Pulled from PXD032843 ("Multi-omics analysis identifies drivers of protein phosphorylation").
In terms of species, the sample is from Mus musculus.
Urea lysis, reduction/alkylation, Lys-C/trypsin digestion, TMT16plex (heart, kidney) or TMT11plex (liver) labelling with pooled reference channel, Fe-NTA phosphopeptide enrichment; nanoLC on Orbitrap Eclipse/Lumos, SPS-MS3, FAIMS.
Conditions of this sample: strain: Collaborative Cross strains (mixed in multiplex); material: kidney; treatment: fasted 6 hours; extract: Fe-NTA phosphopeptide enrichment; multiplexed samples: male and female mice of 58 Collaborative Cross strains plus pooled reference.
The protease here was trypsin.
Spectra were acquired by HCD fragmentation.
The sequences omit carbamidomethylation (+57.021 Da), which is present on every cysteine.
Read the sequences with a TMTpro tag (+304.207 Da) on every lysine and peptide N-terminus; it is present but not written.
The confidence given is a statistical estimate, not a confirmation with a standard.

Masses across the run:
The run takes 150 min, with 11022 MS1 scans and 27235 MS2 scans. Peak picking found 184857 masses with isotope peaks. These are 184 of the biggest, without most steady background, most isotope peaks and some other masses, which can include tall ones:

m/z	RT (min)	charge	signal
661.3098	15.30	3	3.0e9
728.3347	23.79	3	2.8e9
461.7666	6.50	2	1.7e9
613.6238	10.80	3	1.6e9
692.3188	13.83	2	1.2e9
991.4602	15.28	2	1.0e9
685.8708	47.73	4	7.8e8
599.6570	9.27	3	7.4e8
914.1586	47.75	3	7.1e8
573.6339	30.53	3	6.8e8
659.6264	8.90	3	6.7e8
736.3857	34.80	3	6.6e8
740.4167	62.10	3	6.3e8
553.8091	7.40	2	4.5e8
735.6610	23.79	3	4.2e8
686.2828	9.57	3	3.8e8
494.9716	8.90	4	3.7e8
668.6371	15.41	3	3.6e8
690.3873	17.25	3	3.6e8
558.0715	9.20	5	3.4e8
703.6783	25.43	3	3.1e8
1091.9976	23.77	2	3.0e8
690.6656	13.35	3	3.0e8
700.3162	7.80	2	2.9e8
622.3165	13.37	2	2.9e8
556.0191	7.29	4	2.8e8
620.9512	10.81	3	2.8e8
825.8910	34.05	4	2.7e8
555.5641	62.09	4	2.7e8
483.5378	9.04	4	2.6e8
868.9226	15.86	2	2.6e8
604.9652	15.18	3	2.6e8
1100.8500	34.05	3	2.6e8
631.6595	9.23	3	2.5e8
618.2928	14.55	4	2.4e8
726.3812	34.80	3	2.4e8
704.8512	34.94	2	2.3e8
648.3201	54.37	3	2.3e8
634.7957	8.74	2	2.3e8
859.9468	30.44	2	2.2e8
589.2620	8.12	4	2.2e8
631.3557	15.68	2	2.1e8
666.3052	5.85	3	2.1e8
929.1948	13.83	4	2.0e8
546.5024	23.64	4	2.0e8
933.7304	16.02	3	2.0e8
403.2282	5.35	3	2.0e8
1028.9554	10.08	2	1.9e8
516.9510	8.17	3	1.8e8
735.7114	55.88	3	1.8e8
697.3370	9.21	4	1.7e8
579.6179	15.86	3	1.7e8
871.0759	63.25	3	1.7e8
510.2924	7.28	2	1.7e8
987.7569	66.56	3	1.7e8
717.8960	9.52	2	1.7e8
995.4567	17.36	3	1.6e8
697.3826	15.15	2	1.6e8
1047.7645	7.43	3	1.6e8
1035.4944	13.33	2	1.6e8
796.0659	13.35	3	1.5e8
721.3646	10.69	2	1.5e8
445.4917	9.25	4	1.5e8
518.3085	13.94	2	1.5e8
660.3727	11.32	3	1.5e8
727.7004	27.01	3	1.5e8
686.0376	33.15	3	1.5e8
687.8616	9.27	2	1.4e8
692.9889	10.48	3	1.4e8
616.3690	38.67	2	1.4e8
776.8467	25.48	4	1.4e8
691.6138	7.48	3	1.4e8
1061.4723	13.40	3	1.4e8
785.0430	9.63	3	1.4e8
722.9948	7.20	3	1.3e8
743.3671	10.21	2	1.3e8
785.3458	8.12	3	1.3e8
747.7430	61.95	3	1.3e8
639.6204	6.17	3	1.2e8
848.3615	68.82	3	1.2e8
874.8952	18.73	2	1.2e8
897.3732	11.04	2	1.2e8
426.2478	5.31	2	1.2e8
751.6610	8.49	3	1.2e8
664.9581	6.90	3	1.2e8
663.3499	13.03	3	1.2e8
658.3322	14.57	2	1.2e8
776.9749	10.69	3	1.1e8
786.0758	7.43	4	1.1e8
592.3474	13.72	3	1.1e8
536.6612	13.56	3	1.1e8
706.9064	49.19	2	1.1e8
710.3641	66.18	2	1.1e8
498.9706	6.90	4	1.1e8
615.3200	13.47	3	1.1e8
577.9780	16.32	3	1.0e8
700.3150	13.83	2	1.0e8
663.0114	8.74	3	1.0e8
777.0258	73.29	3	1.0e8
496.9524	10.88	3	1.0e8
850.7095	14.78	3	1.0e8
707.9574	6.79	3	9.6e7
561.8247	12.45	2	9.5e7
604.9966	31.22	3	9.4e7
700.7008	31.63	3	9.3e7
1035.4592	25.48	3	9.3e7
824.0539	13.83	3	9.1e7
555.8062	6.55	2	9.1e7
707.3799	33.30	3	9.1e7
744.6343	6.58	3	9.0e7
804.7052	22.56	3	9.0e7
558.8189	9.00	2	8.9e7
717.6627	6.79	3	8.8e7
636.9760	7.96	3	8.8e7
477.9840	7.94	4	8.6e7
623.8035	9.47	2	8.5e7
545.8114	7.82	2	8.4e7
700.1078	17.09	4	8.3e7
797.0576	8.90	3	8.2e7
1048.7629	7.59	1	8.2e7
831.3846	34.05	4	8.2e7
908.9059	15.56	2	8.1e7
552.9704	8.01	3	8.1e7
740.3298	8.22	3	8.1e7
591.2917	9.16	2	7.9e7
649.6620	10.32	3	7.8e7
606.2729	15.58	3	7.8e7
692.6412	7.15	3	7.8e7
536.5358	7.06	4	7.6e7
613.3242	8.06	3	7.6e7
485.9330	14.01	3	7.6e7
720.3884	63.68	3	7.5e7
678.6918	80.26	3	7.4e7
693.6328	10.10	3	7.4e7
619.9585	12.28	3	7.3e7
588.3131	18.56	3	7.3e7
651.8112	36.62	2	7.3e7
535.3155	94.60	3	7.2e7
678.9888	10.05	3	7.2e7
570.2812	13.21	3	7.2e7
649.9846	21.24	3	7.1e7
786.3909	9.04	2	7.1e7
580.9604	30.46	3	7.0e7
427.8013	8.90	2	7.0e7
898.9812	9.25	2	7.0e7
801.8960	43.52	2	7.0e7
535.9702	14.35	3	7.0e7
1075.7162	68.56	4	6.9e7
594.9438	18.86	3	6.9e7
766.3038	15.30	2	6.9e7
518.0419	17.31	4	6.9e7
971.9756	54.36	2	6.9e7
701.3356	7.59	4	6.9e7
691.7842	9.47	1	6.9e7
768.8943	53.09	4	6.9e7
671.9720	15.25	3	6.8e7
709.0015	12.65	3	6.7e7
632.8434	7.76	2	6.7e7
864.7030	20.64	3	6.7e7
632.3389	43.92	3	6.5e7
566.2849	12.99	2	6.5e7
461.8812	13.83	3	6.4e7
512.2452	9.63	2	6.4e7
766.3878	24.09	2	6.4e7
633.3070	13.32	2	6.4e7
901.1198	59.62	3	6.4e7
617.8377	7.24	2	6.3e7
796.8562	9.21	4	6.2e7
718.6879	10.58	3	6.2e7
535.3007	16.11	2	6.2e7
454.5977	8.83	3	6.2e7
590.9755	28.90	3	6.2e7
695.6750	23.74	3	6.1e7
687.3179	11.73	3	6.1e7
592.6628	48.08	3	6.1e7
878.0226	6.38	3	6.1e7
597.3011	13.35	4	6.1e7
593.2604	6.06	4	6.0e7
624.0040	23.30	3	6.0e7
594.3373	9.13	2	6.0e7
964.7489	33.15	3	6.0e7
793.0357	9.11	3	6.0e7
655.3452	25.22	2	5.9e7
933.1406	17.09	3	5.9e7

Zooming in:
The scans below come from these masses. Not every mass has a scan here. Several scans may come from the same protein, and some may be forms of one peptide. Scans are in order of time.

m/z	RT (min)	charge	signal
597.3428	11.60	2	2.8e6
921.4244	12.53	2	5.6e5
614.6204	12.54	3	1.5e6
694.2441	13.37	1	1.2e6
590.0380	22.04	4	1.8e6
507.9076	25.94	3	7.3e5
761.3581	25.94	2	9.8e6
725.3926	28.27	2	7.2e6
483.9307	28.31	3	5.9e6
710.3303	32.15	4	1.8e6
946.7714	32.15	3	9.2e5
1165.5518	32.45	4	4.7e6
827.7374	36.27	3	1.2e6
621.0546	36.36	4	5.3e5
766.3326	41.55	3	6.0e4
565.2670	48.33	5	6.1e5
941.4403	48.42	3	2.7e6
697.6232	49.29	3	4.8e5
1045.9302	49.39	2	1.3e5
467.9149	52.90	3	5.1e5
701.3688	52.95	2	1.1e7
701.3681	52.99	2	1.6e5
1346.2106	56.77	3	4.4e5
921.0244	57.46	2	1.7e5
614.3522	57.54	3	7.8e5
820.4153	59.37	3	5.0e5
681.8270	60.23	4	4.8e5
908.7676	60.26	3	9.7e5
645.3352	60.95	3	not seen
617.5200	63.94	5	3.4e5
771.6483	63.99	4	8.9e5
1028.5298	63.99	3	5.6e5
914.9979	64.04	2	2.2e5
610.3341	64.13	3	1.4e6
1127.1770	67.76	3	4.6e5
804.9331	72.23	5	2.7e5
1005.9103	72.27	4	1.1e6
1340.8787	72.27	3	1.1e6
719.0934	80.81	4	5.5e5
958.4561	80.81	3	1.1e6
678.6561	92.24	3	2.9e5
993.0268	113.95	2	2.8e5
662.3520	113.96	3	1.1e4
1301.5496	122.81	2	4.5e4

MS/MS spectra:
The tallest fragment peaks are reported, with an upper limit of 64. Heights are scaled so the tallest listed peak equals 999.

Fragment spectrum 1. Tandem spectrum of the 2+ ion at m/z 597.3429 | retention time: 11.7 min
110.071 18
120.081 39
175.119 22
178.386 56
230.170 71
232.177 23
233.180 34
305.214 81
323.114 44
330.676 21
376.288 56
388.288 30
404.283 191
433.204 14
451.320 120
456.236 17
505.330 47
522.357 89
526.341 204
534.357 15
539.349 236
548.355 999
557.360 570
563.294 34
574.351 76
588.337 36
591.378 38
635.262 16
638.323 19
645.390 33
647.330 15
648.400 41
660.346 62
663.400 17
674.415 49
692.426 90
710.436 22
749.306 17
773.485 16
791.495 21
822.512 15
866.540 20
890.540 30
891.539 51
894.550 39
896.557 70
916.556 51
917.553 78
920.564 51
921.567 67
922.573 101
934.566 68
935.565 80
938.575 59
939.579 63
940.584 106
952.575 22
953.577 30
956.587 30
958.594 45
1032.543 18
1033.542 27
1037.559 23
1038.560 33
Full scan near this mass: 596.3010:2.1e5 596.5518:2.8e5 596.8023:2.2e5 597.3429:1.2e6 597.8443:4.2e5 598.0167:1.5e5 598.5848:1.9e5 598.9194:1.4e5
Ions assigned: no assignments
Candidate sequences: none found

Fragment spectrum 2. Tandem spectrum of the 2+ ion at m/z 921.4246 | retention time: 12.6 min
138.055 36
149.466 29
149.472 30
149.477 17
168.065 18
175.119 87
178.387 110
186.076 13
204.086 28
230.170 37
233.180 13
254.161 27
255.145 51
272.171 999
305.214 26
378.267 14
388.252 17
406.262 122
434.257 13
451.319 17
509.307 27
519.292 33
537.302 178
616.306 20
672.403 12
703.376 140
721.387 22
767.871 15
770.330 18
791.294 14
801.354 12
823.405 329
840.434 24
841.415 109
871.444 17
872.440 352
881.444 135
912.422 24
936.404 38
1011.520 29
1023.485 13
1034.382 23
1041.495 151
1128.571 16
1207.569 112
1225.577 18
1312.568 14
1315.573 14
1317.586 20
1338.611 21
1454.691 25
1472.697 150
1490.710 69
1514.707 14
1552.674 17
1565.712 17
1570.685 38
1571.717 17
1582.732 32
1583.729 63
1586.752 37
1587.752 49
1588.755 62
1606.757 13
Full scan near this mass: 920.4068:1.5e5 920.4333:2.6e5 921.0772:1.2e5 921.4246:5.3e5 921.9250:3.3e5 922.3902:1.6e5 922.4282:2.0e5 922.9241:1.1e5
Ions assigned: y1 at 175.119; y2 at 272.171; y5 at 616.306; y9 at 1041.495; b1 at 406.262; b2 at 537.302; b4 at 801.354; b11 at 1570.685; y2-H2O at 254.161; y2-NH3 at 255.145; y9-H2O at 1023.485; y11-H3PO4 at 1207.569; y12-H3PO4 at 1338.611; b2-H2O at 519.292; b4-H3PO4 at 703.376; b8-H3PO4 at 1128.571; b11-H3PO4 at 1472.697; b11-H2O at 1552.674; a1 at 378.267; a2 at 509.307; precursor-H3PO4(2+) at 872.440; precursor-H2O(2+) at 912.422; tag ion at 305.214
Candidate sequences:
* TMPS(ph)PQAETQDPR 99%
Source protein: DENN domain-containing protein 1A (Dennd1a, Q8K382)

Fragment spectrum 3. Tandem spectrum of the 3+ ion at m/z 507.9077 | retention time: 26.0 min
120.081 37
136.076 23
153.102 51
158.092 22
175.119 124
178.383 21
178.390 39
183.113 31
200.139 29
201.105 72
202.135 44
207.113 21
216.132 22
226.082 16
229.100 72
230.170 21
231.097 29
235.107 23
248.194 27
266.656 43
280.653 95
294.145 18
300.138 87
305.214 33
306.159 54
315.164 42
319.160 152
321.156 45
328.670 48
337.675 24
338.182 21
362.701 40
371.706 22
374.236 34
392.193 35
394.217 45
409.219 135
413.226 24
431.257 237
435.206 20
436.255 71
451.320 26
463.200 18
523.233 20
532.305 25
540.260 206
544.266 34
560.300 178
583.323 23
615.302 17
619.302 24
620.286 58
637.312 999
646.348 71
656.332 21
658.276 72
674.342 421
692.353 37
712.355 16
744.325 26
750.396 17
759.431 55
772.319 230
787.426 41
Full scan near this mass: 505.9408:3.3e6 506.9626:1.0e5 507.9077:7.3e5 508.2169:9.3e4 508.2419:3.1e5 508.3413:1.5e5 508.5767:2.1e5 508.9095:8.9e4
Ions assigned: y1 at 175.119; y2 at 338.182; y3 at 409.219; y4 at 540.260; y5 at 637.312; y5(2+) at 319.160; y6 at 750.396; b3 at 658.276; b4 at 772.319; y1-NH3 at 158.092; y2-NH3 at 321.156; y3-NH3 at 392.193; y4-NH3 at 523.233; y5-NH3 at 620.286; b2-H3PO4 at 431.257; b3-H3PO4 at 560.300; b4-H3PO4 at 674.342; b5-H3PO4 at 787.426; a4 at 744.325; int PM-CO at 201.105; int AY-CO at 207.113; int PM at 229.100; int AY at 235.107; int PMA at 300.138; int IPMA at 413.226; int PMAY at 463.200; imm. Y at 136.076; tag ion at 305.214
Candidate sequences:
* S(ph)GENIPMAYR 99%
Source protein: Protein-glutamine gamma-glutamyltransferase K (Tgm1, Q9JLF6)

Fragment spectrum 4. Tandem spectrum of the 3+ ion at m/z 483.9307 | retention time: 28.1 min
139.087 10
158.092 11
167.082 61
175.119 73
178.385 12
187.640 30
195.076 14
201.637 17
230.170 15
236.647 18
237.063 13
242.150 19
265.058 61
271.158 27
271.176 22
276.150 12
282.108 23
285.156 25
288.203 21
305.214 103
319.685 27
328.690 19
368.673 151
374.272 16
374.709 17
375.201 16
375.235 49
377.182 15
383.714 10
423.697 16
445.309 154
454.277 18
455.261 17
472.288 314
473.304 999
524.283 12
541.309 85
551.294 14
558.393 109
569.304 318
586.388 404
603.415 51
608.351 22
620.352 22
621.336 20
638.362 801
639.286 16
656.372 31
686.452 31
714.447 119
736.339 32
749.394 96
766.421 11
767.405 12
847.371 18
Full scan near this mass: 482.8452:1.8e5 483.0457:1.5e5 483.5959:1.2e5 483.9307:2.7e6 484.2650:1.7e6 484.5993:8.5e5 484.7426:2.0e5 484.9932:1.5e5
Ions assigned: y1 at 175.119; y2 at 288.203; y3 at 375.235; y4 at 472.288; y4(2+) at 236.647; y5 at 639.286; y6 at 736.339; y6(2+) at 368.673; b2 at 473.304; b3 at 586.388; b4 at 714.447; y1-NH3 at 158.092; y2-NH3 at 271.176; y4-H2O at 454.277; y4-NH3 at 455.261; y5-H3PO4 at 541.309; y5-H3PO4(2+) at 271.158; y6-H3PO4 at 638.362; y6-H3PO4(2+) at 319.685; y7-H3PO4 at 766.421; y7-NH3 at 847.371; y7-H3PO4(2+) at 383.714; y7-H2O(2+) at 423.697; a1 at 374.272; a2 at 445.309; a3 at 558.393; a4 at 686.452; int PS(ph)-CO at 237.063; int LQ at 242.150; int PS(ph) at 265.058; tag ion at 305.214
Candidate sequences:
* PALQPS(ph)PSIR 99%
Source protein: TBC1 domain family member 10A (Tbc1d10a, P58802)

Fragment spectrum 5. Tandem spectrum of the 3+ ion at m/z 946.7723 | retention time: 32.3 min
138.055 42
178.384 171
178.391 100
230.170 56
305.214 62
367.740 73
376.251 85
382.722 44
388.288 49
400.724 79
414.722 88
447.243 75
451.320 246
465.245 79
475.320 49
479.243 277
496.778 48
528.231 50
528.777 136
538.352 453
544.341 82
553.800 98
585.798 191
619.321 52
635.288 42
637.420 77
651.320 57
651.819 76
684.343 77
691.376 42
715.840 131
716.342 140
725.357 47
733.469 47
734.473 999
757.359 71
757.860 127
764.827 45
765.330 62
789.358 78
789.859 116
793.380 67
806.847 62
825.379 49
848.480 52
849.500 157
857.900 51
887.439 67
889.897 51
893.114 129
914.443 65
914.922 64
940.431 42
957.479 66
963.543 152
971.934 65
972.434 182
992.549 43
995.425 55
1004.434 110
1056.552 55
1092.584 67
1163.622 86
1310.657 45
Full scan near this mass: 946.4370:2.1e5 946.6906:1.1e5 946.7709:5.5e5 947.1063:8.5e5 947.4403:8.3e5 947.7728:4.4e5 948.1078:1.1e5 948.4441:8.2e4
Ions assigned: y1 at 451.320; y2 at 538.352; y3 at 637.420; y4 at 734.473; y4(2+) at 367.740; y5 at 849.500; y6 at 963.543; y7 at 1092.584; y8 at 1163.622; y9 at 1310.657; b1 at 376.251; b2 at 475.320; b4 at 789.358; b6(2+) at 528.231; b10(2+) at 764.827; b3-H3PO4 at 544.341; b4-H3PO4 at 691.376; b4-CH4SO at 725.357; b5-H3PO4(2+) at 414.722; b6-H3PO4 at 957.479; b6-H3PO4(2+) at 479.243; b7-H3PO4 at 1056.552; b7-H3PO4(2+) at 528.777; b8-H3PO4(2+) at 585.798; b9-H3PO4(2+) at 651.320; b10-H3PO4(2+) at 715.840; tag ion at 305.214; b9-H3PO4(2+) M+1 at 651.819; b10-H3PO4(2+) M+1 at 716.342; b10(2+) M+1 at 765.330
Candidate sequences:
* AVS(ph)M(ox)HEVNMEM(ox)AENDPVSK 99%
Source protein: Sodium/calcium exchanger 1 (Slc8a1, P70414)

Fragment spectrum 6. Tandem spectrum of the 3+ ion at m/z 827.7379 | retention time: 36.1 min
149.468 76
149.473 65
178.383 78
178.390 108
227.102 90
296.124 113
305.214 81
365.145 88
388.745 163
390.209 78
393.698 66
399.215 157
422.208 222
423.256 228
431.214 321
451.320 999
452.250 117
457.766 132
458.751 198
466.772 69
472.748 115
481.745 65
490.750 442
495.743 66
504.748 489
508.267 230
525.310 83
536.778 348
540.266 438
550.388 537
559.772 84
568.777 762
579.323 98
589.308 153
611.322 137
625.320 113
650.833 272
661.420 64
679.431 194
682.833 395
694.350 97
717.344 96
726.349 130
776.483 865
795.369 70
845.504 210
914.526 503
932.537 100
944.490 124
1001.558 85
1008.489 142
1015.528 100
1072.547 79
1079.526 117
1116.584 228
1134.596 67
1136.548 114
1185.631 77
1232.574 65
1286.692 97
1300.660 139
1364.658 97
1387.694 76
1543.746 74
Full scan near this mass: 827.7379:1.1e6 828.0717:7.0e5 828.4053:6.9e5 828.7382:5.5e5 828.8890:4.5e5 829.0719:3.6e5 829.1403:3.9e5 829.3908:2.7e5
Ions assigned: y1 at 451.320; y2 at 550.388; y3 at 679.431; y4 at 776.483; y4(2+) at 388.745; y8 at 1232.574; b1 at 452.250; b2 at 589.308; b6(2+) at 431.214; b7 at 1008.489; b7(2+) at 504.748; b8 at 1079.526; b8(2+) at 540.266; b9 at 1136.548; b9(2+) at 568.777; b10(2+) at 625.320; b11 at 1364.658; b11(2+) at 682.833; b12(2+) at 726.349; y3-H2O at 661.420; y5-H3PO4 at 845.504; y5-H3PO4(2+) at 423.256; y6-H3PO4 at 932.537; y6-H3PO4(2+) at 466.772; y8-H3PO4 at 1134.596; b2-CH4SO at 525.310; b5-H2O(2+) at 393.698; b6-H2O(2+) at 422.208; b7-CH4SO at 944.490; b7-H2O(2+) at 495.743; b8-CH4SO at 1015.528; b9-CH4SO at 1072.547; b9-H2O(2+) at 559.772; b10-CH4SO at 1185.631; b11-CH4SO at 1300.660; b12-CH4SO at 1387.694; b12-H2O(2+) at 717.344; int PE at 227.102; tag ion at 305.214
Candidate sequences:
* M(ox)HGGTGFAGIDSSS(ph)PEVK 98%
Source protein: Poly(rC)-binding protein 1 (Pcbp1, P60335)

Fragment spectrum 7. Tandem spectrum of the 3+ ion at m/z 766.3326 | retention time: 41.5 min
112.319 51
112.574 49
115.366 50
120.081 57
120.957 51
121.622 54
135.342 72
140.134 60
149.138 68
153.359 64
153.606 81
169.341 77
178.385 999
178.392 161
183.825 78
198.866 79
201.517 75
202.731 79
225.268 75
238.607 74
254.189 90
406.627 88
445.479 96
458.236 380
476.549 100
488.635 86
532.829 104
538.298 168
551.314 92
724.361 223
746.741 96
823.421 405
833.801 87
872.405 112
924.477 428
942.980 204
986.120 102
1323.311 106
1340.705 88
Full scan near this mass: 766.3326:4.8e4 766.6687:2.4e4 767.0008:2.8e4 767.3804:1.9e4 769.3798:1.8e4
Ions assigned: no assignments
Candidate sequences: no peptide assigned

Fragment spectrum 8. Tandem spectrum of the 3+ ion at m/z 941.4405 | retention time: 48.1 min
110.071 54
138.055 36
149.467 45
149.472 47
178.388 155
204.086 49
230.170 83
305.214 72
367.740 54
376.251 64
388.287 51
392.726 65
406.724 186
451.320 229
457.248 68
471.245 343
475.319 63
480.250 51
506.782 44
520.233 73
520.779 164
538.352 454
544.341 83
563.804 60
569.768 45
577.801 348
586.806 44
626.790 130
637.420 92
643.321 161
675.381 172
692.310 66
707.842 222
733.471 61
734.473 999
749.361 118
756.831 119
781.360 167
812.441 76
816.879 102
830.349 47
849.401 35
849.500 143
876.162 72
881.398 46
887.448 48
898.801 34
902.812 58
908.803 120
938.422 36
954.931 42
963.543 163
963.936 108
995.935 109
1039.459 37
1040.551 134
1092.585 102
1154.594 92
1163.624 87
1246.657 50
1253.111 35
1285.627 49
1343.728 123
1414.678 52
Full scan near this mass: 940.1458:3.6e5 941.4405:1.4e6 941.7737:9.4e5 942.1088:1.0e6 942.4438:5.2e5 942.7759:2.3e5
Compared with scan 5, the neutral mass is about 16.00 Da lighter. Recurring here: that scan's y2, y3, y4, y4(2+), y5, y6, y7 and y8. Moved by the same mass, divided by the ion's charge: that scan's b6(2+) to 520.233, b10(2+) to 756.831.
Ions assigned: y1 at 451.320; y2 at 538.352; y3 at 637.420; y4 at 734.473; y4(2+) at 367.740; y5 at 849.500; y6 at 963.543; y7 at 1092.585; y8 at 1163.624; b1 at 376.251; b2 at 475.319; b6 at 1039.459; b6(2+) at 520.233; b7(2+) at 569.768; b8(2+) at 626.790; b9(2+) at 692.310; b10(2+) at 756.831; b11(2+) at 830.349; y9-CH4SO at 1246.657; b3-H3PO4 at 544.341; b4-H3PO4 at 675.381; b5-H3PO4 at 812.441; b5-H3PO4(2+) at 406.724; b6-H3PO4(2+) at 471.245; b7-H3PO4 at 1040.551; b7-H3PO4(2+) at 520.779; b8-H3PO4 at 1154.594; b8-H3PO4(2+) at 577.801; b9-H3PO4 at 1285.627; b9-H3PO4(2+) at 643.321; b10-H3PO4 at 1414.678; b10-H3PO4(2+) at 707.842; b11-H3PO4(2+) at 781.360; b12-H3PO4(2+) at 816.879; b13-H3PO4(2+) at 881.398; b14-H3PO4(2+) at 938.422; b15-H3PO4(2+) at 995.935; imm. H at 110.071; tag ion at 305.214
Candidate sequences:
* AVS(ph)MHEVNMEM(ox)AENDPVSK 99%
Source protein: Sodium/calcium exchanger 1 (Slc8a1, P70414)

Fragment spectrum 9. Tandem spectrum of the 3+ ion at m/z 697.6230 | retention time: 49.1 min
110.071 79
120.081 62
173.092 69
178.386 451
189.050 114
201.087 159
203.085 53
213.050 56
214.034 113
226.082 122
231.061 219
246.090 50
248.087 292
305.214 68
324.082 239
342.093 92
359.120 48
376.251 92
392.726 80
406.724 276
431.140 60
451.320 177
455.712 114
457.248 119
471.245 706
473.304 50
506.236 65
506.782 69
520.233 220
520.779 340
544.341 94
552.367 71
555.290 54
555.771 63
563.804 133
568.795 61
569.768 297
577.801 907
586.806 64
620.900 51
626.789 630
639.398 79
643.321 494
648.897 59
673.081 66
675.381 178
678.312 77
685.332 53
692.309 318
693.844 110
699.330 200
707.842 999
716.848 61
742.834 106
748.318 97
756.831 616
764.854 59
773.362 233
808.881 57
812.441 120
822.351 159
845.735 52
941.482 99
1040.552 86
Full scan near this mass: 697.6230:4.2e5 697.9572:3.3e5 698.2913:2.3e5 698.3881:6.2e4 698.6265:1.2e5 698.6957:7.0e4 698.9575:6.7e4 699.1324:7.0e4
Relative to scan 8, the neutral mass is about 731.45 Da lighter. Recurring here: scan 8's b1, b6(2+), b7(2+), b8(2+), b9(2+) and b10(2+).
Ions assigned: y2 at 248.087; b1 at 376.251; b4 at 773.362; b5(2+) at 455.712; b6(2+) at 520.233; b7(2+) at 569.768; b8(2+) at 626.789; b9(2+) at 692.309; b10(2+) at 756.831; b11(2+) at 822.351; y2-NH3 at 231.061; y3-H2O at 359.120; y4-NH3 at 431.140; b3-H3PO4 at 544.341; b4-H3PO4 at 675.381; b5-H3PO4 at 812.441; b5-H3PO4(2+) at 406.724; b6-H3PO4 at 941.482; b6-H3PO4(2+) at 471.245; b7-H3PO4 at 1040.552; b7-H3PO4(2+) at 520.779; b8-H3PO4(2+) at 577.801; b9-H3PO4(2+) at 643.321; b10-H3PO4(2+) at 707.842; b10-NH3(2+) at 748.318; b12-H3PO4(2+) at 808.881; int AE-CO at 173.092; int AE at 201.087; int MA at 203.085; int NM at 246.090; imm. H at 110.071; tag ion at 305.214
Candidate sequences:
* AVS(ph)MHEVNMEMAEND 99%
Source protein: Sodium/calcium exchanger 1 (Slc8a1, P70414)

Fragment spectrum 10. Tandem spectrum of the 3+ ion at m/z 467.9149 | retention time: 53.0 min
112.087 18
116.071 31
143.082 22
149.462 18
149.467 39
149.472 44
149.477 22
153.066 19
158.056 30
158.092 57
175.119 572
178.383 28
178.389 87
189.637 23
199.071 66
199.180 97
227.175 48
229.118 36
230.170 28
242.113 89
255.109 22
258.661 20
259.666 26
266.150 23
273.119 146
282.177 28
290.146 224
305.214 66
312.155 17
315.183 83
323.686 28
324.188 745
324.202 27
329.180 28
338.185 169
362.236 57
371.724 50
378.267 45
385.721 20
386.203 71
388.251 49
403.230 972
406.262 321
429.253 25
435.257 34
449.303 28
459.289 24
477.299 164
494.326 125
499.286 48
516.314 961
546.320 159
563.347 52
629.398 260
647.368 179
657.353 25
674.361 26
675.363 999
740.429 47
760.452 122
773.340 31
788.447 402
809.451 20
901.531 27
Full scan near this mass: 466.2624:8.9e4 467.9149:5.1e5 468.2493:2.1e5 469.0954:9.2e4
Ions assigned: y1 at 175.119; y2 at 290.146; y3 at 403.230; y4 at 516.314; y4(2+) at 258.661; y5 at 629.398; b1 at 406.262; b2 at 477.299; b4 at 773.340; y1-NH3 at 158.092; y2-NH3 at 273.119; y3-NH3 at 386.203; y4-NH3 at 499.286; y6-H2O at 740.429; b2-H2O at 459.289; b3-H3PO4 at 546.320; b4-H3PO4 at 675.363; b5-H3PO4 at 788.447; b6-H3PO4 at 901.531; a1 at 378.267; a2 at 449.303; precursor-H3PO4(3+) at 435.257; int LL-CO at 199.180; int LL at 227.175; int LD at 229.118; imm. R-NH3 at 112.087; tag ion at 305.214
Candidate sequences:
* TAS(ph)ELLLDR 99%
Source protein: Piezo-type mechanosensitive ion channel component 1 (Piezo1, E2JF22)

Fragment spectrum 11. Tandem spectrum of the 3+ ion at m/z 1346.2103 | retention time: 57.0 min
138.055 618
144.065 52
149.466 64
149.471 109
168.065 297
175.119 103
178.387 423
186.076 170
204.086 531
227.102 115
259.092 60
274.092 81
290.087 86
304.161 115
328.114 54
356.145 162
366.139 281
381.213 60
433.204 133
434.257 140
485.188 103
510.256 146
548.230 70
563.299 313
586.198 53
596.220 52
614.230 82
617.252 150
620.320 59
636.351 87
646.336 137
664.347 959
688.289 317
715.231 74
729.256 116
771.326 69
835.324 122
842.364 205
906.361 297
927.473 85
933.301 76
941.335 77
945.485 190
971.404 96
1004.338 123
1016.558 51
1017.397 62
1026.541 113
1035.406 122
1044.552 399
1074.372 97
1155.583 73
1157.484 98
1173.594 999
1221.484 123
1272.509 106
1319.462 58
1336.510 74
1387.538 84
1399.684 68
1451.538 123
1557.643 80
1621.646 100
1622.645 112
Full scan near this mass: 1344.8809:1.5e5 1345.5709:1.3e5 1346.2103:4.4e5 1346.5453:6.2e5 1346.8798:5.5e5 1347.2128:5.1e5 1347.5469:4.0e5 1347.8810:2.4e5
Ions assigned: y1 at 175.119; y2 at 304.161; y3 at 433.204; y4 at 548.230; y5 at 715.231; y7 at 933.301; y8 at 1004.338; y10 at 1319.462; b1 at 434.257; b2 at 563.299; b3 at 664.347; b6 at 945.485; b7 at 1044.552; b8 at 1173.594; b10 at 1399.684; y5-H3PO4 at 617.252; y6-H3PO4 at 688.289; y7-H3PO4 at 835.324; y8-H3PO4 at 906.361; y9-H3PO4 at 1035.406; y10-H3PO4 at 1221.484; y11-H3PO4 at 1336.510; y12-H3PO4 at 1451.538; y14-H3PO4 at 1621.646; b3-H2O at 646.336; b6-H2O at 927.473; b7-H2O at 1026.541; b8-H2O at 1155.583; a3 at 636.351; a7 at 1016.558; int EP at 227.102; int EE at 259.092; int EPE at 356.145; int PPSV at 381.213; int EPEE at 485.188; int PPSVE at 510.256; int PEEEE at 614.230; int PEEEED at 729.256; y14-H3PO4 M+1 at 1622.645
Candidate sequences:
* EETPPSVEPEEEEDTEDAGLDDWEAM(ox)AS(ph)DEER 99%
Source protein: Eukaryotic translation initiation factor 5B (Eif5b, Q05D44)

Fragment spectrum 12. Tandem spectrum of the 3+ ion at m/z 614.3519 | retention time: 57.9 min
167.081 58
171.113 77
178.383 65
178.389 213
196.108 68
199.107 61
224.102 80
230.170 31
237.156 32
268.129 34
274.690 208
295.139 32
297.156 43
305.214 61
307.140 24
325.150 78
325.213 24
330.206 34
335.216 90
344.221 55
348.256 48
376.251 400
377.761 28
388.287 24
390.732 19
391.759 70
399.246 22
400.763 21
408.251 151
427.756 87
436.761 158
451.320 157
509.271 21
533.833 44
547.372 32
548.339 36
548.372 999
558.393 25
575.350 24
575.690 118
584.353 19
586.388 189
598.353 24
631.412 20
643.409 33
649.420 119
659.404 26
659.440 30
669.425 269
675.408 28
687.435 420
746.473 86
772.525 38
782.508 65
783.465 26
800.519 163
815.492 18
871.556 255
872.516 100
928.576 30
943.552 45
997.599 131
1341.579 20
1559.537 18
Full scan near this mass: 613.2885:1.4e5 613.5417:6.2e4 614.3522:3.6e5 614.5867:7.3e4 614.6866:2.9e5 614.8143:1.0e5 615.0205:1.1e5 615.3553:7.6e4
Ions assigned: y1 at 451.320; y2 at 548.372; y2(2+) at 274.690; y3 at 649.420; y3(2+) at 325.213; y4 at 746.473; b1 at 376.251; b3 at 586.388; b4 at 687.435; b5 at 800.519; b6 at 871.556; b7 at 928.576; y3-H2O at 631.412; y5-H3PO4 at 815.492; y5-H3PO4(2+) at 408.251; y6-H3PO4 at 872.516; y6-H3PO4(2+) at 436.761; y7-H3PO4 at 943.552; b4-H2O at 669.425; b5-H2O at 782.508; b8-H3PO4 at 997.599; a1 at 348.256; a3 at 558.393; a4 at 659.440; a5 at 772.525; int PT-CO at 171.113; int PT at 199.107; tag ion at 305.214
Candidate sequences:
* APLTLAGS(ph)PTPK 99%
Source protein: Protein Wiz (Wiz, O88286)

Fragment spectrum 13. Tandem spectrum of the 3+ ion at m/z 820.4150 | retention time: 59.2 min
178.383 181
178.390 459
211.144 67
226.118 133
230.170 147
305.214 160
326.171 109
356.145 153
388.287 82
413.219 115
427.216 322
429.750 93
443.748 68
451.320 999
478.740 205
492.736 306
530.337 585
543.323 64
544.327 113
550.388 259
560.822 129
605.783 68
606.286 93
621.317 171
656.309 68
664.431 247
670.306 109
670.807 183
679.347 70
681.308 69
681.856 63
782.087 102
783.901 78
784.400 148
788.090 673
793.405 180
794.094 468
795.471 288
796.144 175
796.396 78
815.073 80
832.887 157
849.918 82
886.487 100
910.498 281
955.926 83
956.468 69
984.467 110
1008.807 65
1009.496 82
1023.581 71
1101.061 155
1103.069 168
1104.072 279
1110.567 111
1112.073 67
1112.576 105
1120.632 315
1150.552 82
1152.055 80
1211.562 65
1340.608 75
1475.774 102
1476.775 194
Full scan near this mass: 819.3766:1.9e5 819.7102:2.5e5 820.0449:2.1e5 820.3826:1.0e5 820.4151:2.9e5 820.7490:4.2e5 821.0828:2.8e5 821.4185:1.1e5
Ions assigned: y1 at 451.320; y2 at 550.388; y3 at 664.431; y4 at 795.471; y5 at 910.498; y6 at 1023.581; y7 at 1120.632; y7(2+) at 560.822; y10 at 1475.774; b4(2+) at 427.216; b5 at 984.467; b5(2+) at 492.736; b7(2+) at 605.783; b8(2+) at 670.306; b11(2+) at 832.887; b2-H3PO4 at 530.337; b5-H3PO4 at 886.487; b5-H3PO4(2+) at 443.748; b7-H3PO4 at 1112.576; b8-H3PO4(2+) at 621.317; b11-H3PO4(2+) at 783.901; a5 at 956.468; int PL at 211.144; int PQ at 226.118; int PLD at 326.171; int PEE at 356.145; int PEEPLD at 681.308; tag ion at 305.214; b7(2+) M+1 at 606.286; b11-H3PO4(2+) M+1 at 784.400
Candidate sequences:
* RS(ph)PQMPEEPLDMNVK 99%
Source protein: Protein Jade-3 (Jade3, Q6IE82)

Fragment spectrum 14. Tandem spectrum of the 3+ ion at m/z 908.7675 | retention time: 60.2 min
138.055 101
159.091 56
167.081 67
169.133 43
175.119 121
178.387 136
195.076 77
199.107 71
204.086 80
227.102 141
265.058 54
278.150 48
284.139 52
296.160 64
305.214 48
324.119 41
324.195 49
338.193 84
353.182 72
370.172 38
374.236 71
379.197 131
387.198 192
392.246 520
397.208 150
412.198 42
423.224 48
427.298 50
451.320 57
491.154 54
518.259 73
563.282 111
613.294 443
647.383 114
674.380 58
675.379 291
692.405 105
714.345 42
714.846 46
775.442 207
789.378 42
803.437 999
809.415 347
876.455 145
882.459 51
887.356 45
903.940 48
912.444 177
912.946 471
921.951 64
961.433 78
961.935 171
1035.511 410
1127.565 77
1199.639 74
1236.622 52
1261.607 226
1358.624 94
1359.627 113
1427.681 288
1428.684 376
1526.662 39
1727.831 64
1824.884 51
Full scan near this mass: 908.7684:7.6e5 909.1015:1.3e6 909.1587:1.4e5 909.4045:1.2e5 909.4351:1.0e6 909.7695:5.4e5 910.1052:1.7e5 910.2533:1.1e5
Ions assigned: y1 at 175.119; y3 at 387.198; y5 at 613.294; y7 at 809.415; y9 at 1035.511; y9(2+) at 518.259; y11 at 1261.607; y17(2+) at 961.433; b1 at 392.246; b3 at 675.379; b4 at 803.437; b8 at 1199.639; y3-NH3 at 370.172; y13-H3PO4 at 1427.681; y13-H3PO4(2+) at 714.345; y17-H3PO4(2+) at 912.444; a3 at 647.383; a4 at 775.442; int PT at 199.107; int PE at 227.102; int PS(ph) at 265.058; int PPT-H2O at 278.150; int PW at 284.139; int PPT at 296.160; int PPTT at 397.208; int PWQ at 412.198; int PEPV at 423.224; int PS(ph)PE at 491.154; imm. W at 159.091; tag ion at 305.214; y13-H3PO4(2+) M+1 at 714.846; y17(2+) M+1 at 961.935; y13-H3PO4 M+1 at 1428.684
Candidate sequences:
* SPWQPPTTPS(ph)PEPEPVPEPDR 98%
Source protein: a variant or close relative of Protein-glutamine gamma-glutamyltransferase K (Tgm1, Q9JLF6)

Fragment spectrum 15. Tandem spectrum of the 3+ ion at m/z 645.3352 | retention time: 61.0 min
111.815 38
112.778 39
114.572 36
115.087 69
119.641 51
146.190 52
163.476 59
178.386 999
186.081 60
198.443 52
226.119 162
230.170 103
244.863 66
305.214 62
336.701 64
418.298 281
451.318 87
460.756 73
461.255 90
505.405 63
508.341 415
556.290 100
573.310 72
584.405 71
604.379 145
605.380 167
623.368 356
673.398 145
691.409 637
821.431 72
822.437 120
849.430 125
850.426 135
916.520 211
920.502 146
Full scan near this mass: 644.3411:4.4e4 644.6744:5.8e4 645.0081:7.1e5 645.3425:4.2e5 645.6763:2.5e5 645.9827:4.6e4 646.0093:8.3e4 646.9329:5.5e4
Ions assigned: y1 at 451.318; y2 at 508.341; y3 at 623.368; b1 at 418.298; b2 at 604.379; b3 at 691.409; b5 at 916.520; y5-H3PO4 at 821.431; y6-H3PO4 at 920.502; y6-H3PO4(2+) at 460.756; y8-H3PO4(2+) at 573.310; b3-H2O at 673.398; int PQ at 226.119; tag ion at 305.214
Candidate sequences:
* LWSPQVS(ph)EDGK 99%
Source protein: PDZ and LIM domain protein 3 (Pdlim3, O70209)

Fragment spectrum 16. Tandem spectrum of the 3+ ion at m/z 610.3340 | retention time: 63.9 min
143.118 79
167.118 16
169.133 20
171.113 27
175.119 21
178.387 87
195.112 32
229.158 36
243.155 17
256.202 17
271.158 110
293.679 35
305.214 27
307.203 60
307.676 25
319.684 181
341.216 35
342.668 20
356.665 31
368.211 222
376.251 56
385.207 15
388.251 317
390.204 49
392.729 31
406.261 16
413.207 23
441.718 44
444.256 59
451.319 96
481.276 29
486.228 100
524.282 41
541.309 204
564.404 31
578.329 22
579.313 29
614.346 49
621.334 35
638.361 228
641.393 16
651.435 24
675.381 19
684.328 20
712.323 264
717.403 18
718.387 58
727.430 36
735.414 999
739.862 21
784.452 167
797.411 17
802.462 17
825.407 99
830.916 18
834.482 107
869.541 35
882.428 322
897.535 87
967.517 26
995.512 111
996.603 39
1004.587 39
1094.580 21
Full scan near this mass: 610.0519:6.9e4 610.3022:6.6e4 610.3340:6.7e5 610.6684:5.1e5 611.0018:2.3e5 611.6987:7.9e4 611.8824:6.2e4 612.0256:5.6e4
Ions assigned: y1 at 175.119; y4 at 444.256; y5 at 541.309; y5(2+) at 271.158; y6 at 638.361; y6(2+) at 319.684; y7 at 735.414; y7(2+) at 368.211; y8 at 834.482; y10 at 1004.587; b1 at 486.228; b3 at 712.323; b4 at 825.407; b5 at 882.428; b6 at 995.512; b7 at 1094.580; y5-NH3 at 524.282; y6-NH3 at 621.334; y7-H2O at 717.403; y7-NH3 at 718.387; b3-H3PO4 at 614.346; b4-H3PO4 at 727.430; b5-H3PO4 at 784.452; b6-H3PO4 at 897.535; b7-H3PO4 at 996.603; a3 at 684.328; a4 at 797.411; a6 at 967.517; int LG-CO at 143.118; int PP-CO at 167.118; int LG at 171.113; int PP at 195.112; tag ion at 305.214
Candidate sequences:
* T(ph)PELGIVPPPPTAR 99%
Source protein: DENN domain-containing protein 1A (Dennd1a, Q8K382)

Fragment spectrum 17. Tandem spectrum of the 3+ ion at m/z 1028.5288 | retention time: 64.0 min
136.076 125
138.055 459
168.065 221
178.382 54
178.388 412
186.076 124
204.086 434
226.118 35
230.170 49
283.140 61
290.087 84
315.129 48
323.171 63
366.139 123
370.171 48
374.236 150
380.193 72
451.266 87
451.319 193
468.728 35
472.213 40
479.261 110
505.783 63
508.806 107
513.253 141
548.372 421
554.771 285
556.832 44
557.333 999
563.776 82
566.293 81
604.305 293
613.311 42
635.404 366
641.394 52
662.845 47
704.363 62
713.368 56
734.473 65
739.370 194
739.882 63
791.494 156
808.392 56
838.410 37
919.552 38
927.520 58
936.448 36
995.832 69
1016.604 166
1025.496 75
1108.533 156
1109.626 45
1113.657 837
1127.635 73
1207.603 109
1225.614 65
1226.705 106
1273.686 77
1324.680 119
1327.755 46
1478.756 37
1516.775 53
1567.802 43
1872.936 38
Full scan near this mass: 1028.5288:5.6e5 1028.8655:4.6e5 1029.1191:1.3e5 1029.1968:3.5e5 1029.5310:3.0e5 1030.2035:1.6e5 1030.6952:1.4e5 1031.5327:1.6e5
Ions assigned: y1 at 451.319; y2 at 548.372; y3 at 635.404; y4 at 734.473; y5 at 791.494; y6 at 919.552; y7 at 1016.604; y7(2+) at 508.806; y8 at 1113.657; y8(2+) at 557.333; y9 at 1273.686; y12 at 1516.775; b1 at 472.213; b4 at 739.370; b7 at 1025.496; b9 at 1225.614; b10 at 1324.680; b13 at 1567.802; b4-H3PO4 at 641.394; b5-H2O at 808.392; b6-H2O at 936.448; b7-H3PO4 at 927.520; b8-H2O at 1108.533; b9-H3PO4 at 1127.635; b9-H2O at 1207.603; b10-H3PO4 at 1226.705; b11-H3PO4 at 1327.755; b12-H2O at 1478.756; b17-H3PO4 at 1872.936; int PQ at 226.118; int PQG at 283.140; int AAGD at 315.129; int PPQ at 323.171; int PPQG at 380.193; int PPQGV at 479.261; int PPQGVS at 566.293
Candidate sequences:
* S(ph)PGLSQATVVTAAGDACPPQGVSPK 99%
Source protein: TBC1 domain family member 10A (Tbc1d10a, P58802)

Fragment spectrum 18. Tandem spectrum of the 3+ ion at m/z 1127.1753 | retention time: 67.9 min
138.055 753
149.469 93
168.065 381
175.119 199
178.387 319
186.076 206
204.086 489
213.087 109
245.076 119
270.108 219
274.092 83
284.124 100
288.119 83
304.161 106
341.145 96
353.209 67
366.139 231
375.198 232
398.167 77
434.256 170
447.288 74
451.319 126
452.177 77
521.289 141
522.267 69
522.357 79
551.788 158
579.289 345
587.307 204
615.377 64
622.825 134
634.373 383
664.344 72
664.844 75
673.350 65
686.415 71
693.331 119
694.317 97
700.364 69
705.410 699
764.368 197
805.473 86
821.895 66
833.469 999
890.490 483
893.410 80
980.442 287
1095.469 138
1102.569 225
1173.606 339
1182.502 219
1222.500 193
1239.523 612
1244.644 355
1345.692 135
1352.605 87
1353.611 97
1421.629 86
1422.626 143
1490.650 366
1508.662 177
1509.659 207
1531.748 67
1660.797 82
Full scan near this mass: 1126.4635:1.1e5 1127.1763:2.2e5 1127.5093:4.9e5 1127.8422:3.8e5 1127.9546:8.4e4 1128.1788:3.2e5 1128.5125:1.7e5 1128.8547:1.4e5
Ions assigned: y1 at 175.119; y2 at 304.161; y3 at 375.198; y4 at 522.267; y5 at 579.289; y6 at 693.331; y7 at 764.368; y8 at 893.410; y9 at 980.442; y10 at 1095.469; y11 at 1182.502; y12 at 1239.523; y13 at 1352.605; b1 at 434.256; b2 at 521.289; b3 at 634.373; b4 at 705.410; b5 at 833.469; b6 at 890.490; b8 at 1102.569; b9 at 1173.606; b10 at 1244.644; b11 at 1345.692; b13 at 1531.748; b14 at 1660.797; y12-NH3 at 1222.500; y14-H3PO4 at 1421.629; y15-H3PO4 at 1508.662; a5 at 805.473; int PD at 213.087; int DE at 245.076; int GPD at 270.108; int PDA at 284.124; int TAD at 288.119; int GPDA at 341.145; int QGPD at 398.167; y13 M+1 at 1353.611; y14-H3PO4 M+1 at 1422.626; y15-H3PO4 M+1 at 1509.659
Candidate sequences:
* ESLAQGPDAATADELSS(ph)LGSDSEANGFAER 70%
* ESLAQGPDAATADELS(ph)SLGSDSEANGFAER 25%
Source protein: TBC1 domain family member 10A (Tbc1d10a, P58802)

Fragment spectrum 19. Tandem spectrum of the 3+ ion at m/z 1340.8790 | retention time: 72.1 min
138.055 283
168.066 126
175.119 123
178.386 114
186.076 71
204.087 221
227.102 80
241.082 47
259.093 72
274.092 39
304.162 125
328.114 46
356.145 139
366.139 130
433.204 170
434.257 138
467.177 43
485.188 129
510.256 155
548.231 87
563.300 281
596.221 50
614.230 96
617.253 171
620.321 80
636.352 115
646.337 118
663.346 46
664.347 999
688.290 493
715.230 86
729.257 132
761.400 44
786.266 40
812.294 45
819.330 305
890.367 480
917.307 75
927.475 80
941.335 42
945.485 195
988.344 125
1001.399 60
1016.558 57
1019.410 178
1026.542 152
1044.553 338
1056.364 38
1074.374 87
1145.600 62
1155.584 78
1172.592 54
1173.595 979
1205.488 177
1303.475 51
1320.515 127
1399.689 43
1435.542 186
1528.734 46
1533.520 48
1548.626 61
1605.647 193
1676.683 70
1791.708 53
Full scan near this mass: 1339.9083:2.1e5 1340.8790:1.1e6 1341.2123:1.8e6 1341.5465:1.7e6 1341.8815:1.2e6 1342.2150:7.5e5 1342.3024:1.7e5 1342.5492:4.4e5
Compared with scan 11, this peptide measures about 15.99 Da lighter. Recurring here: that scan's b7, b8, b10, y1, y2, y3, y4 and y5. Moved by the same mass: that scan's y7 to 917.307, y8 to 988.344, y10 to 1303.475.
Ions assigned: y1 at 175.119; y2 at 304.162; y3 at 433.204; y4 at 548.231; y5 at 715.230; y6 at 786.266; y7 at 917.307; y8 at 988.344; y10 at 1303.475; y12 at 1533.520; b1 at 434.257; b2 at 563.300; b3 at 664.347; b4 at 761.400; b6 at 945.485; b7 at 1044.553; b8 at 1173.595; b10 at 1399.689; b11 at 1528.734; y5-H3PO4 at 617.253; y6-H3PO4 at 688.290; y7-H3PO4 at 819.330; y8-H3PO4 at 890.367; y9-H3PO4 at 1019.410; y10-H3PO4 at 1205.488; y11-H3PO4 at 1320.515; y12-H3PO4 at 1435.542; y13-H3PO4 at 1548.626; y14-H3PO4 at 1605.647; y15-H3PO4 at 1676.683; y16-H3PO4 at 1791.708; b3-H2O at 646.337; b6-H2O at 927.475; b7-H2O at 1026.542; b8-H2O at 1155.584; a3 at 636.352; a7 at 1016.558; a8 at 1145.600; int EP at 227.102; int EE-H2O at 241.082; int EE at 259.093; int EPE at 356.145; int EPEE at 485.188; int PPSVE at 510.256; int PEEEE at 614.230; int PEEEED at 729.257
Candidate sequences:
* EETPPSVEPEEEEDTEDAGLDDWEAMAS(ph)DEER 99%
Source protein: Eukaryotic translation initiation factor 5B (Eif5b, Q05D44)

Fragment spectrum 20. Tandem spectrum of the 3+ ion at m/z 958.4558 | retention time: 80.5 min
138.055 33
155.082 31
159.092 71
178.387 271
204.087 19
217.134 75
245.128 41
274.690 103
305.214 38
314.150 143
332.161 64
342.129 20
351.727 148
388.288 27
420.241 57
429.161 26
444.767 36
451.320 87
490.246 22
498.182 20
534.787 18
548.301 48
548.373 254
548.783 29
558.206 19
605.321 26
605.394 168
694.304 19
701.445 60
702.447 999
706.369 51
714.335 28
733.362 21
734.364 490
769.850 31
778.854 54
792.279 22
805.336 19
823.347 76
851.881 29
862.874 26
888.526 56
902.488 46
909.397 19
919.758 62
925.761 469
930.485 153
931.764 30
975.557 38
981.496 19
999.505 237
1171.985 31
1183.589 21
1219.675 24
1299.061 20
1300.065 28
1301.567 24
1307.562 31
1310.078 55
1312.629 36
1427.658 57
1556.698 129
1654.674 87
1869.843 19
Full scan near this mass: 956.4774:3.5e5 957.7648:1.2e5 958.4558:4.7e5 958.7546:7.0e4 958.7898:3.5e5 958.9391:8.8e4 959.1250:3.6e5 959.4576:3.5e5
Ions assigned: y1 at 451.320; y2 at 548.373; y2(2+) at 274.690; y3 at 605.394; y4 at 702.447; y4(2+) at 351.727; y5 at 888.526; y5(2+) at 444.767; y6 at 975.557; y8 at 1219.675; b1 at 420.241; b2 at 548.301; b3 at 605.321; b4 at 734.364; b6 at 930.485; b12 at 1654.674; b7-H3PO4 at 999.505; b9-H3PO4 at 1183.589; b10-H3PO4 at 1312.629; b11-H3PO4 at 1427.658; b12-H3PO4 at 1556.698; a4 at 706.369; a6 at 902.488; int PG at 155.082; int PF-CO at 217.134; int PF at 245.128; int PFS-H2O at 314.150; int PFS at 332.161; int DEP at 342.129; int PSED at 429.161; int PSEDE at 558.206; imm. W at 159.092; tag ion at 305.214
Candidate sequences:
* DQGEPVS(ph)PSEDEPFSWPGPK 98%
Source protein: Rho GTPase-activating protein 21 (Arhgap21, Q6DFV3)

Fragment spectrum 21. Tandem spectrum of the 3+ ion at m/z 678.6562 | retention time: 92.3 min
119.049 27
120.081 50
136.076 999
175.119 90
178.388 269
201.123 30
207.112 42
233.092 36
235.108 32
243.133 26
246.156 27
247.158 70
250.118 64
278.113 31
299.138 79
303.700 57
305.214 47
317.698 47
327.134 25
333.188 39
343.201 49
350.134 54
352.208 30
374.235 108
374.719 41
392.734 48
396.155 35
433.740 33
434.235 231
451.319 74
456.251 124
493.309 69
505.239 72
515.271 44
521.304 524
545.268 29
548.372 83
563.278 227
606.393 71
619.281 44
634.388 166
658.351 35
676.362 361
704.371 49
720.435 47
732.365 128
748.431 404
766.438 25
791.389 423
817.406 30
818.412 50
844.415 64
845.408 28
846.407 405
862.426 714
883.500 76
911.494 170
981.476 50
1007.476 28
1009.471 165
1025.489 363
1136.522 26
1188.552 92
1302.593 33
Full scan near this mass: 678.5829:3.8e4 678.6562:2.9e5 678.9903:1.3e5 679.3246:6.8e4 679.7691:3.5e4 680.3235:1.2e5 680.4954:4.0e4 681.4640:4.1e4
Ions assigned: y1 at 175.119; y2 at 246.156; y3 at 333.188; y4 at 434.235; y5 at 563.278; y6 at 676.362; y7 at 791.389; y8 at 862.426; y9 at 1025.489; y10 at 1188.552; y11 at 1302.593; b2 at 619.281; b3 at 732.365; b4 at 846.407; b5 at 1009.471; y5-H2O at 545.268; y6-H2O at 658.351; y8-H2O at 844.415; y9-H2O at 1007.476; b2-H3PO4 at 521.304; b3-H3PO4 at 634.388; b4-H3PO4 at 748.431; b5-H3PO4 at 911.494; a3 at 704.371; a4 at 818.412; a5 at 981.476; int YA-CO at 207.112; int YA at 235.108; int LE at 243.133; int NY-CO at 250.118; int NY at 278.113; int YY-CO at 299.138; int YY at 327.134; int YAD at 350.134; imm. F at 120.081; imm. Y at 136.076; tag ion at 305.214; y8-H2O M+1 at 845.408
Candidate sequences:
* S(ph)FLNYYADLETSAR 99%
Source protein: Amyloid beta precursor protein binding family B member 2 (Apbb2, Q9DBR4)

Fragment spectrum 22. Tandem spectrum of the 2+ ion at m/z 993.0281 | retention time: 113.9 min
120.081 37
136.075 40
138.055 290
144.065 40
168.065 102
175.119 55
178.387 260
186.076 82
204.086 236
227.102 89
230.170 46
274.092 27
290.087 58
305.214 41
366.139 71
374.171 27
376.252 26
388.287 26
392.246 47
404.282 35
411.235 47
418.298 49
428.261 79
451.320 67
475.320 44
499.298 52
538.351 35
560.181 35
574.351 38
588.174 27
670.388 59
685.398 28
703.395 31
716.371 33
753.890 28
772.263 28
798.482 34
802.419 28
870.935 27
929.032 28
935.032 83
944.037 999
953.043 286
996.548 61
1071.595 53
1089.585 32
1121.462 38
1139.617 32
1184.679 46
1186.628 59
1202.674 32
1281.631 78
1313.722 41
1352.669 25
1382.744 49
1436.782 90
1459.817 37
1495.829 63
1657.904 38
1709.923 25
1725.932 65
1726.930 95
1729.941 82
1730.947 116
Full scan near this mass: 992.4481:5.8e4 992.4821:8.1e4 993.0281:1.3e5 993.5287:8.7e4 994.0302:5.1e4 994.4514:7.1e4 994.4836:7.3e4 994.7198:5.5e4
Ions assigned: y1 at 175.119; y4 at 428.261; y5 at 499.298; y7 at 685.398; y8 at 798.482; y10 at 1071.595; y11 at 1184.679; y12 at 1313.722; b1 at 392.246; y4-NH3 at 411.235; y13-H3PO4 at 1382.744; y14-H3PO4 at 1495.829; b3-H3PO4 at 574.351; b4-H3PO4 at 703.395; b7-H3PO4 at 1089.585; b8-H3PO4 at 1202.674; b11-H3PO4 at 1459.817; precursor-H3PO4(2+) at 944.037; tag ion at 305.214
Candidate sequences:
* SLS(ph)ELCLISVAPGVR 99%
Source protein: Pleckstrin homology domain-containing family G member 5 (Plekhg5, Q66T02)

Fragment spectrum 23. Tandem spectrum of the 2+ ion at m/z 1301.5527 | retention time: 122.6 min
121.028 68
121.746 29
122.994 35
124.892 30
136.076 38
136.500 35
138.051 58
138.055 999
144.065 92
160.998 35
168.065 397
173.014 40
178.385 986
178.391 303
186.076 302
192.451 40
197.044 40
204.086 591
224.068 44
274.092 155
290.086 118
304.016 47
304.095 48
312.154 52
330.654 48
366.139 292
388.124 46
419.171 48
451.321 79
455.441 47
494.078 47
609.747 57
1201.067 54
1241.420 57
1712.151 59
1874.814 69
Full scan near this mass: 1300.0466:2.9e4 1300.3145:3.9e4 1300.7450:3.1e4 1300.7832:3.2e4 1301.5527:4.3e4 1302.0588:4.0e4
Ions assigned: no assignments
Candidate sequences: no confident match

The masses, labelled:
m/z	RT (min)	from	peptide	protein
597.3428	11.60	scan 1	unknown	-
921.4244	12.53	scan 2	TMPS(ph)PQAETQDPR	Dennd1a
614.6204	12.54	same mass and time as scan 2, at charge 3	TMPS(ph)PQAETQDPR	Dennd1a
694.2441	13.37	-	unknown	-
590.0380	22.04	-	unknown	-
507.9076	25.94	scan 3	S(ph)GENIPMAYR	Tgm1
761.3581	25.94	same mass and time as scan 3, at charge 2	S(ph)GENIPMAYR	Tgm1
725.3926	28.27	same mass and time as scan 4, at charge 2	PALQPS(ph)PSIR	Tbc1d10a
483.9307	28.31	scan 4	PALQPS(ph)PSIR	Tbc1d10a
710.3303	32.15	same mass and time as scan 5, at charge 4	AVS(ph)M(ox)HEVNMEM(ox)AENDPVSK	Slc8a1
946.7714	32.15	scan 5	AVS(ph)M(ox)HEVNMEM(ox)AENDPVSK	Slc8a1
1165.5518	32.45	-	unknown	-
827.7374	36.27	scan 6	M(ox)HGGTGFAGIDSSS(ph)PEVK	Pcbp1
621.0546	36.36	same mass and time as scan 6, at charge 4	M(ox)HGGTGFAGIDSSS(ph)PEVK	Pcbp1
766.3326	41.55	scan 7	unknown	-
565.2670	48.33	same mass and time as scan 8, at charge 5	AVS(ph)MHEVNMEM(ox)AENDPVSK	Slc8a1
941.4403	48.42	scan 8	AVS(ph)MHEVNMEM(ox)AENDPVSK	Slc8a1
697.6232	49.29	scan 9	AVS(ph)MHEVNMEMAEND	Slc8a1
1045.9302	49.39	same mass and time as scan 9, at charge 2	AVS(ph)MHEVNMEMAEND	Slc8a1
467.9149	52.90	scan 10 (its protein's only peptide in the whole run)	TAS(ph)ELLLDR	Piezo1 (rests on one peptide)
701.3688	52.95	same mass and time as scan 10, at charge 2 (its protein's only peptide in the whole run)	TAS(ph)ELLLDR	Piezo1 (rests on one peptide)
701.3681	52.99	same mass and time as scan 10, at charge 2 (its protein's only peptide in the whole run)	TAS(ph)ELLLDR	Piezo1 (rests on one peptide)
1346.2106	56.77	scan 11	EETPPSVEPEEEEDTEDAGLDDWEAM(ox)AS(ph)DEER	Eif5b
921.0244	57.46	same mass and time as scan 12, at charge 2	APLTLAGS(ph)PTPK	Wiz
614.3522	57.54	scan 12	APLTLAGS(ph)PTPK	Wiz
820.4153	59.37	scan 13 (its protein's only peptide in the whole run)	RS(ph)PQMPEEPLDMNVK	Jade3 (rests on one peptide)
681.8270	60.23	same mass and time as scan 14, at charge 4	SPWQPPTTPS(ph)PEPEPVPEPDR	a variant or close relative of Tgm1
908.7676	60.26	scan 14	SPWQPPTTPS(ph)PEPEPVPEPDR	a variant or close relative of Tgm1
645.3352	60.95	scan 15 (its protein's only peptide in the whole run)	LWSPQVS(ph)EDGK	Pdlim3 (rests on one peptide)
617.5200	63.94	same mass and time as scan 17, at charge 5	S(ph)PGLSQATVVTAAGDACPPQGVSPK	Tbc1d10a
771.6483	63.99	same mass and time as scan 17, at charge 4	S(ph)PGLSQATVVTAAGDACPPQGVSPK	Tbc1d10a
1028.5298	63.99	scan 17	S(ph)PGLSQATVVTAAGDACPPQGVSPK	Tbc1d10a
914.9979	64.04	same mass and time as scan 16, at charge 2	T(ph)PELGIVPPPPTAR	Dennd1a
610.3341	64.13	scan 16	T(ph)PELGIVPPPPTAR	Dennd1a
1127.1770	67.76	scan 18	ESLAQGPDAATADELSS(ph)LGSDSEANGFAER (site uncertain)	Tbc1d10a
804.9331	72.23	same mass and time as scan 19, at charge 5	EETPPSVEPEEEEDTEDAGLDDWEAMAS(ph)DEER	Eif5b
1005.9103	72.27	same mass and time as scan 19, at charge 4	EETPPSVEPEEEEDTEDAGLDDWEAMAS(ph)DEER	Eif5b
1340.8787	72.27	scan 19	EETPPSVEPEEEEDTEDAGLDDWEAMAS(ph)DEER	Eif5b
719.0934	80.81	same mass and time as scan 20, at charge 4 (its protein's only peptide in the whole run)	DQGEPVS(ph)PSEDEPFSWPGPK	Arhgap21 (rests on one peptide)
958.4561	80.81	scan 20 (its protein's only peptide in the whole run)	DQGEPVS(ph)PSEDEPFSWPGPK	Arhgap21 (rests on one peptide)
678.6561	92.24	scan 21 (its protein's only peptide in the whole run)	S(ph)FLNYYADLETSAR	Apbb2 (rests on one peptide)
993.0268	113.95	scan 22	SLS(ph)ELCLISVAPGVR	Plekhg5
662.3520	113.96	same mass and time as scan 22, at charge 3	SLS(ph)ELCLISVAPGVR	Plekhg5
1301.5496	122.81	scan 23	unknown	-

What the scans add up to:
- Scans 2 and 16: 2 peptides of DENN domain-containing protein 1A (Dennd1a, Q8K382). These scans cover residues 470-482 and 707-720 of its 1016 residues.
- Scans 3 and 14: 2 peptides of Protein-glutamine gamma-glutamyltransferase K (Tgm1, Q9JLF6) or of its close relatives.
- Scans 4, 17 and 18: 3 peptides of TBC1 domain family member 10A (Tbc1d10a, P58802). These scans cover residues 24-53, 402-411 and 445-469 of its 500 residues.
- Scans 5, 8 and 9: 2 peptides of Sodium/calcium exchanger 1 (Slc8a1, P70414). These scans cover residues 387-405 of its 970 residues.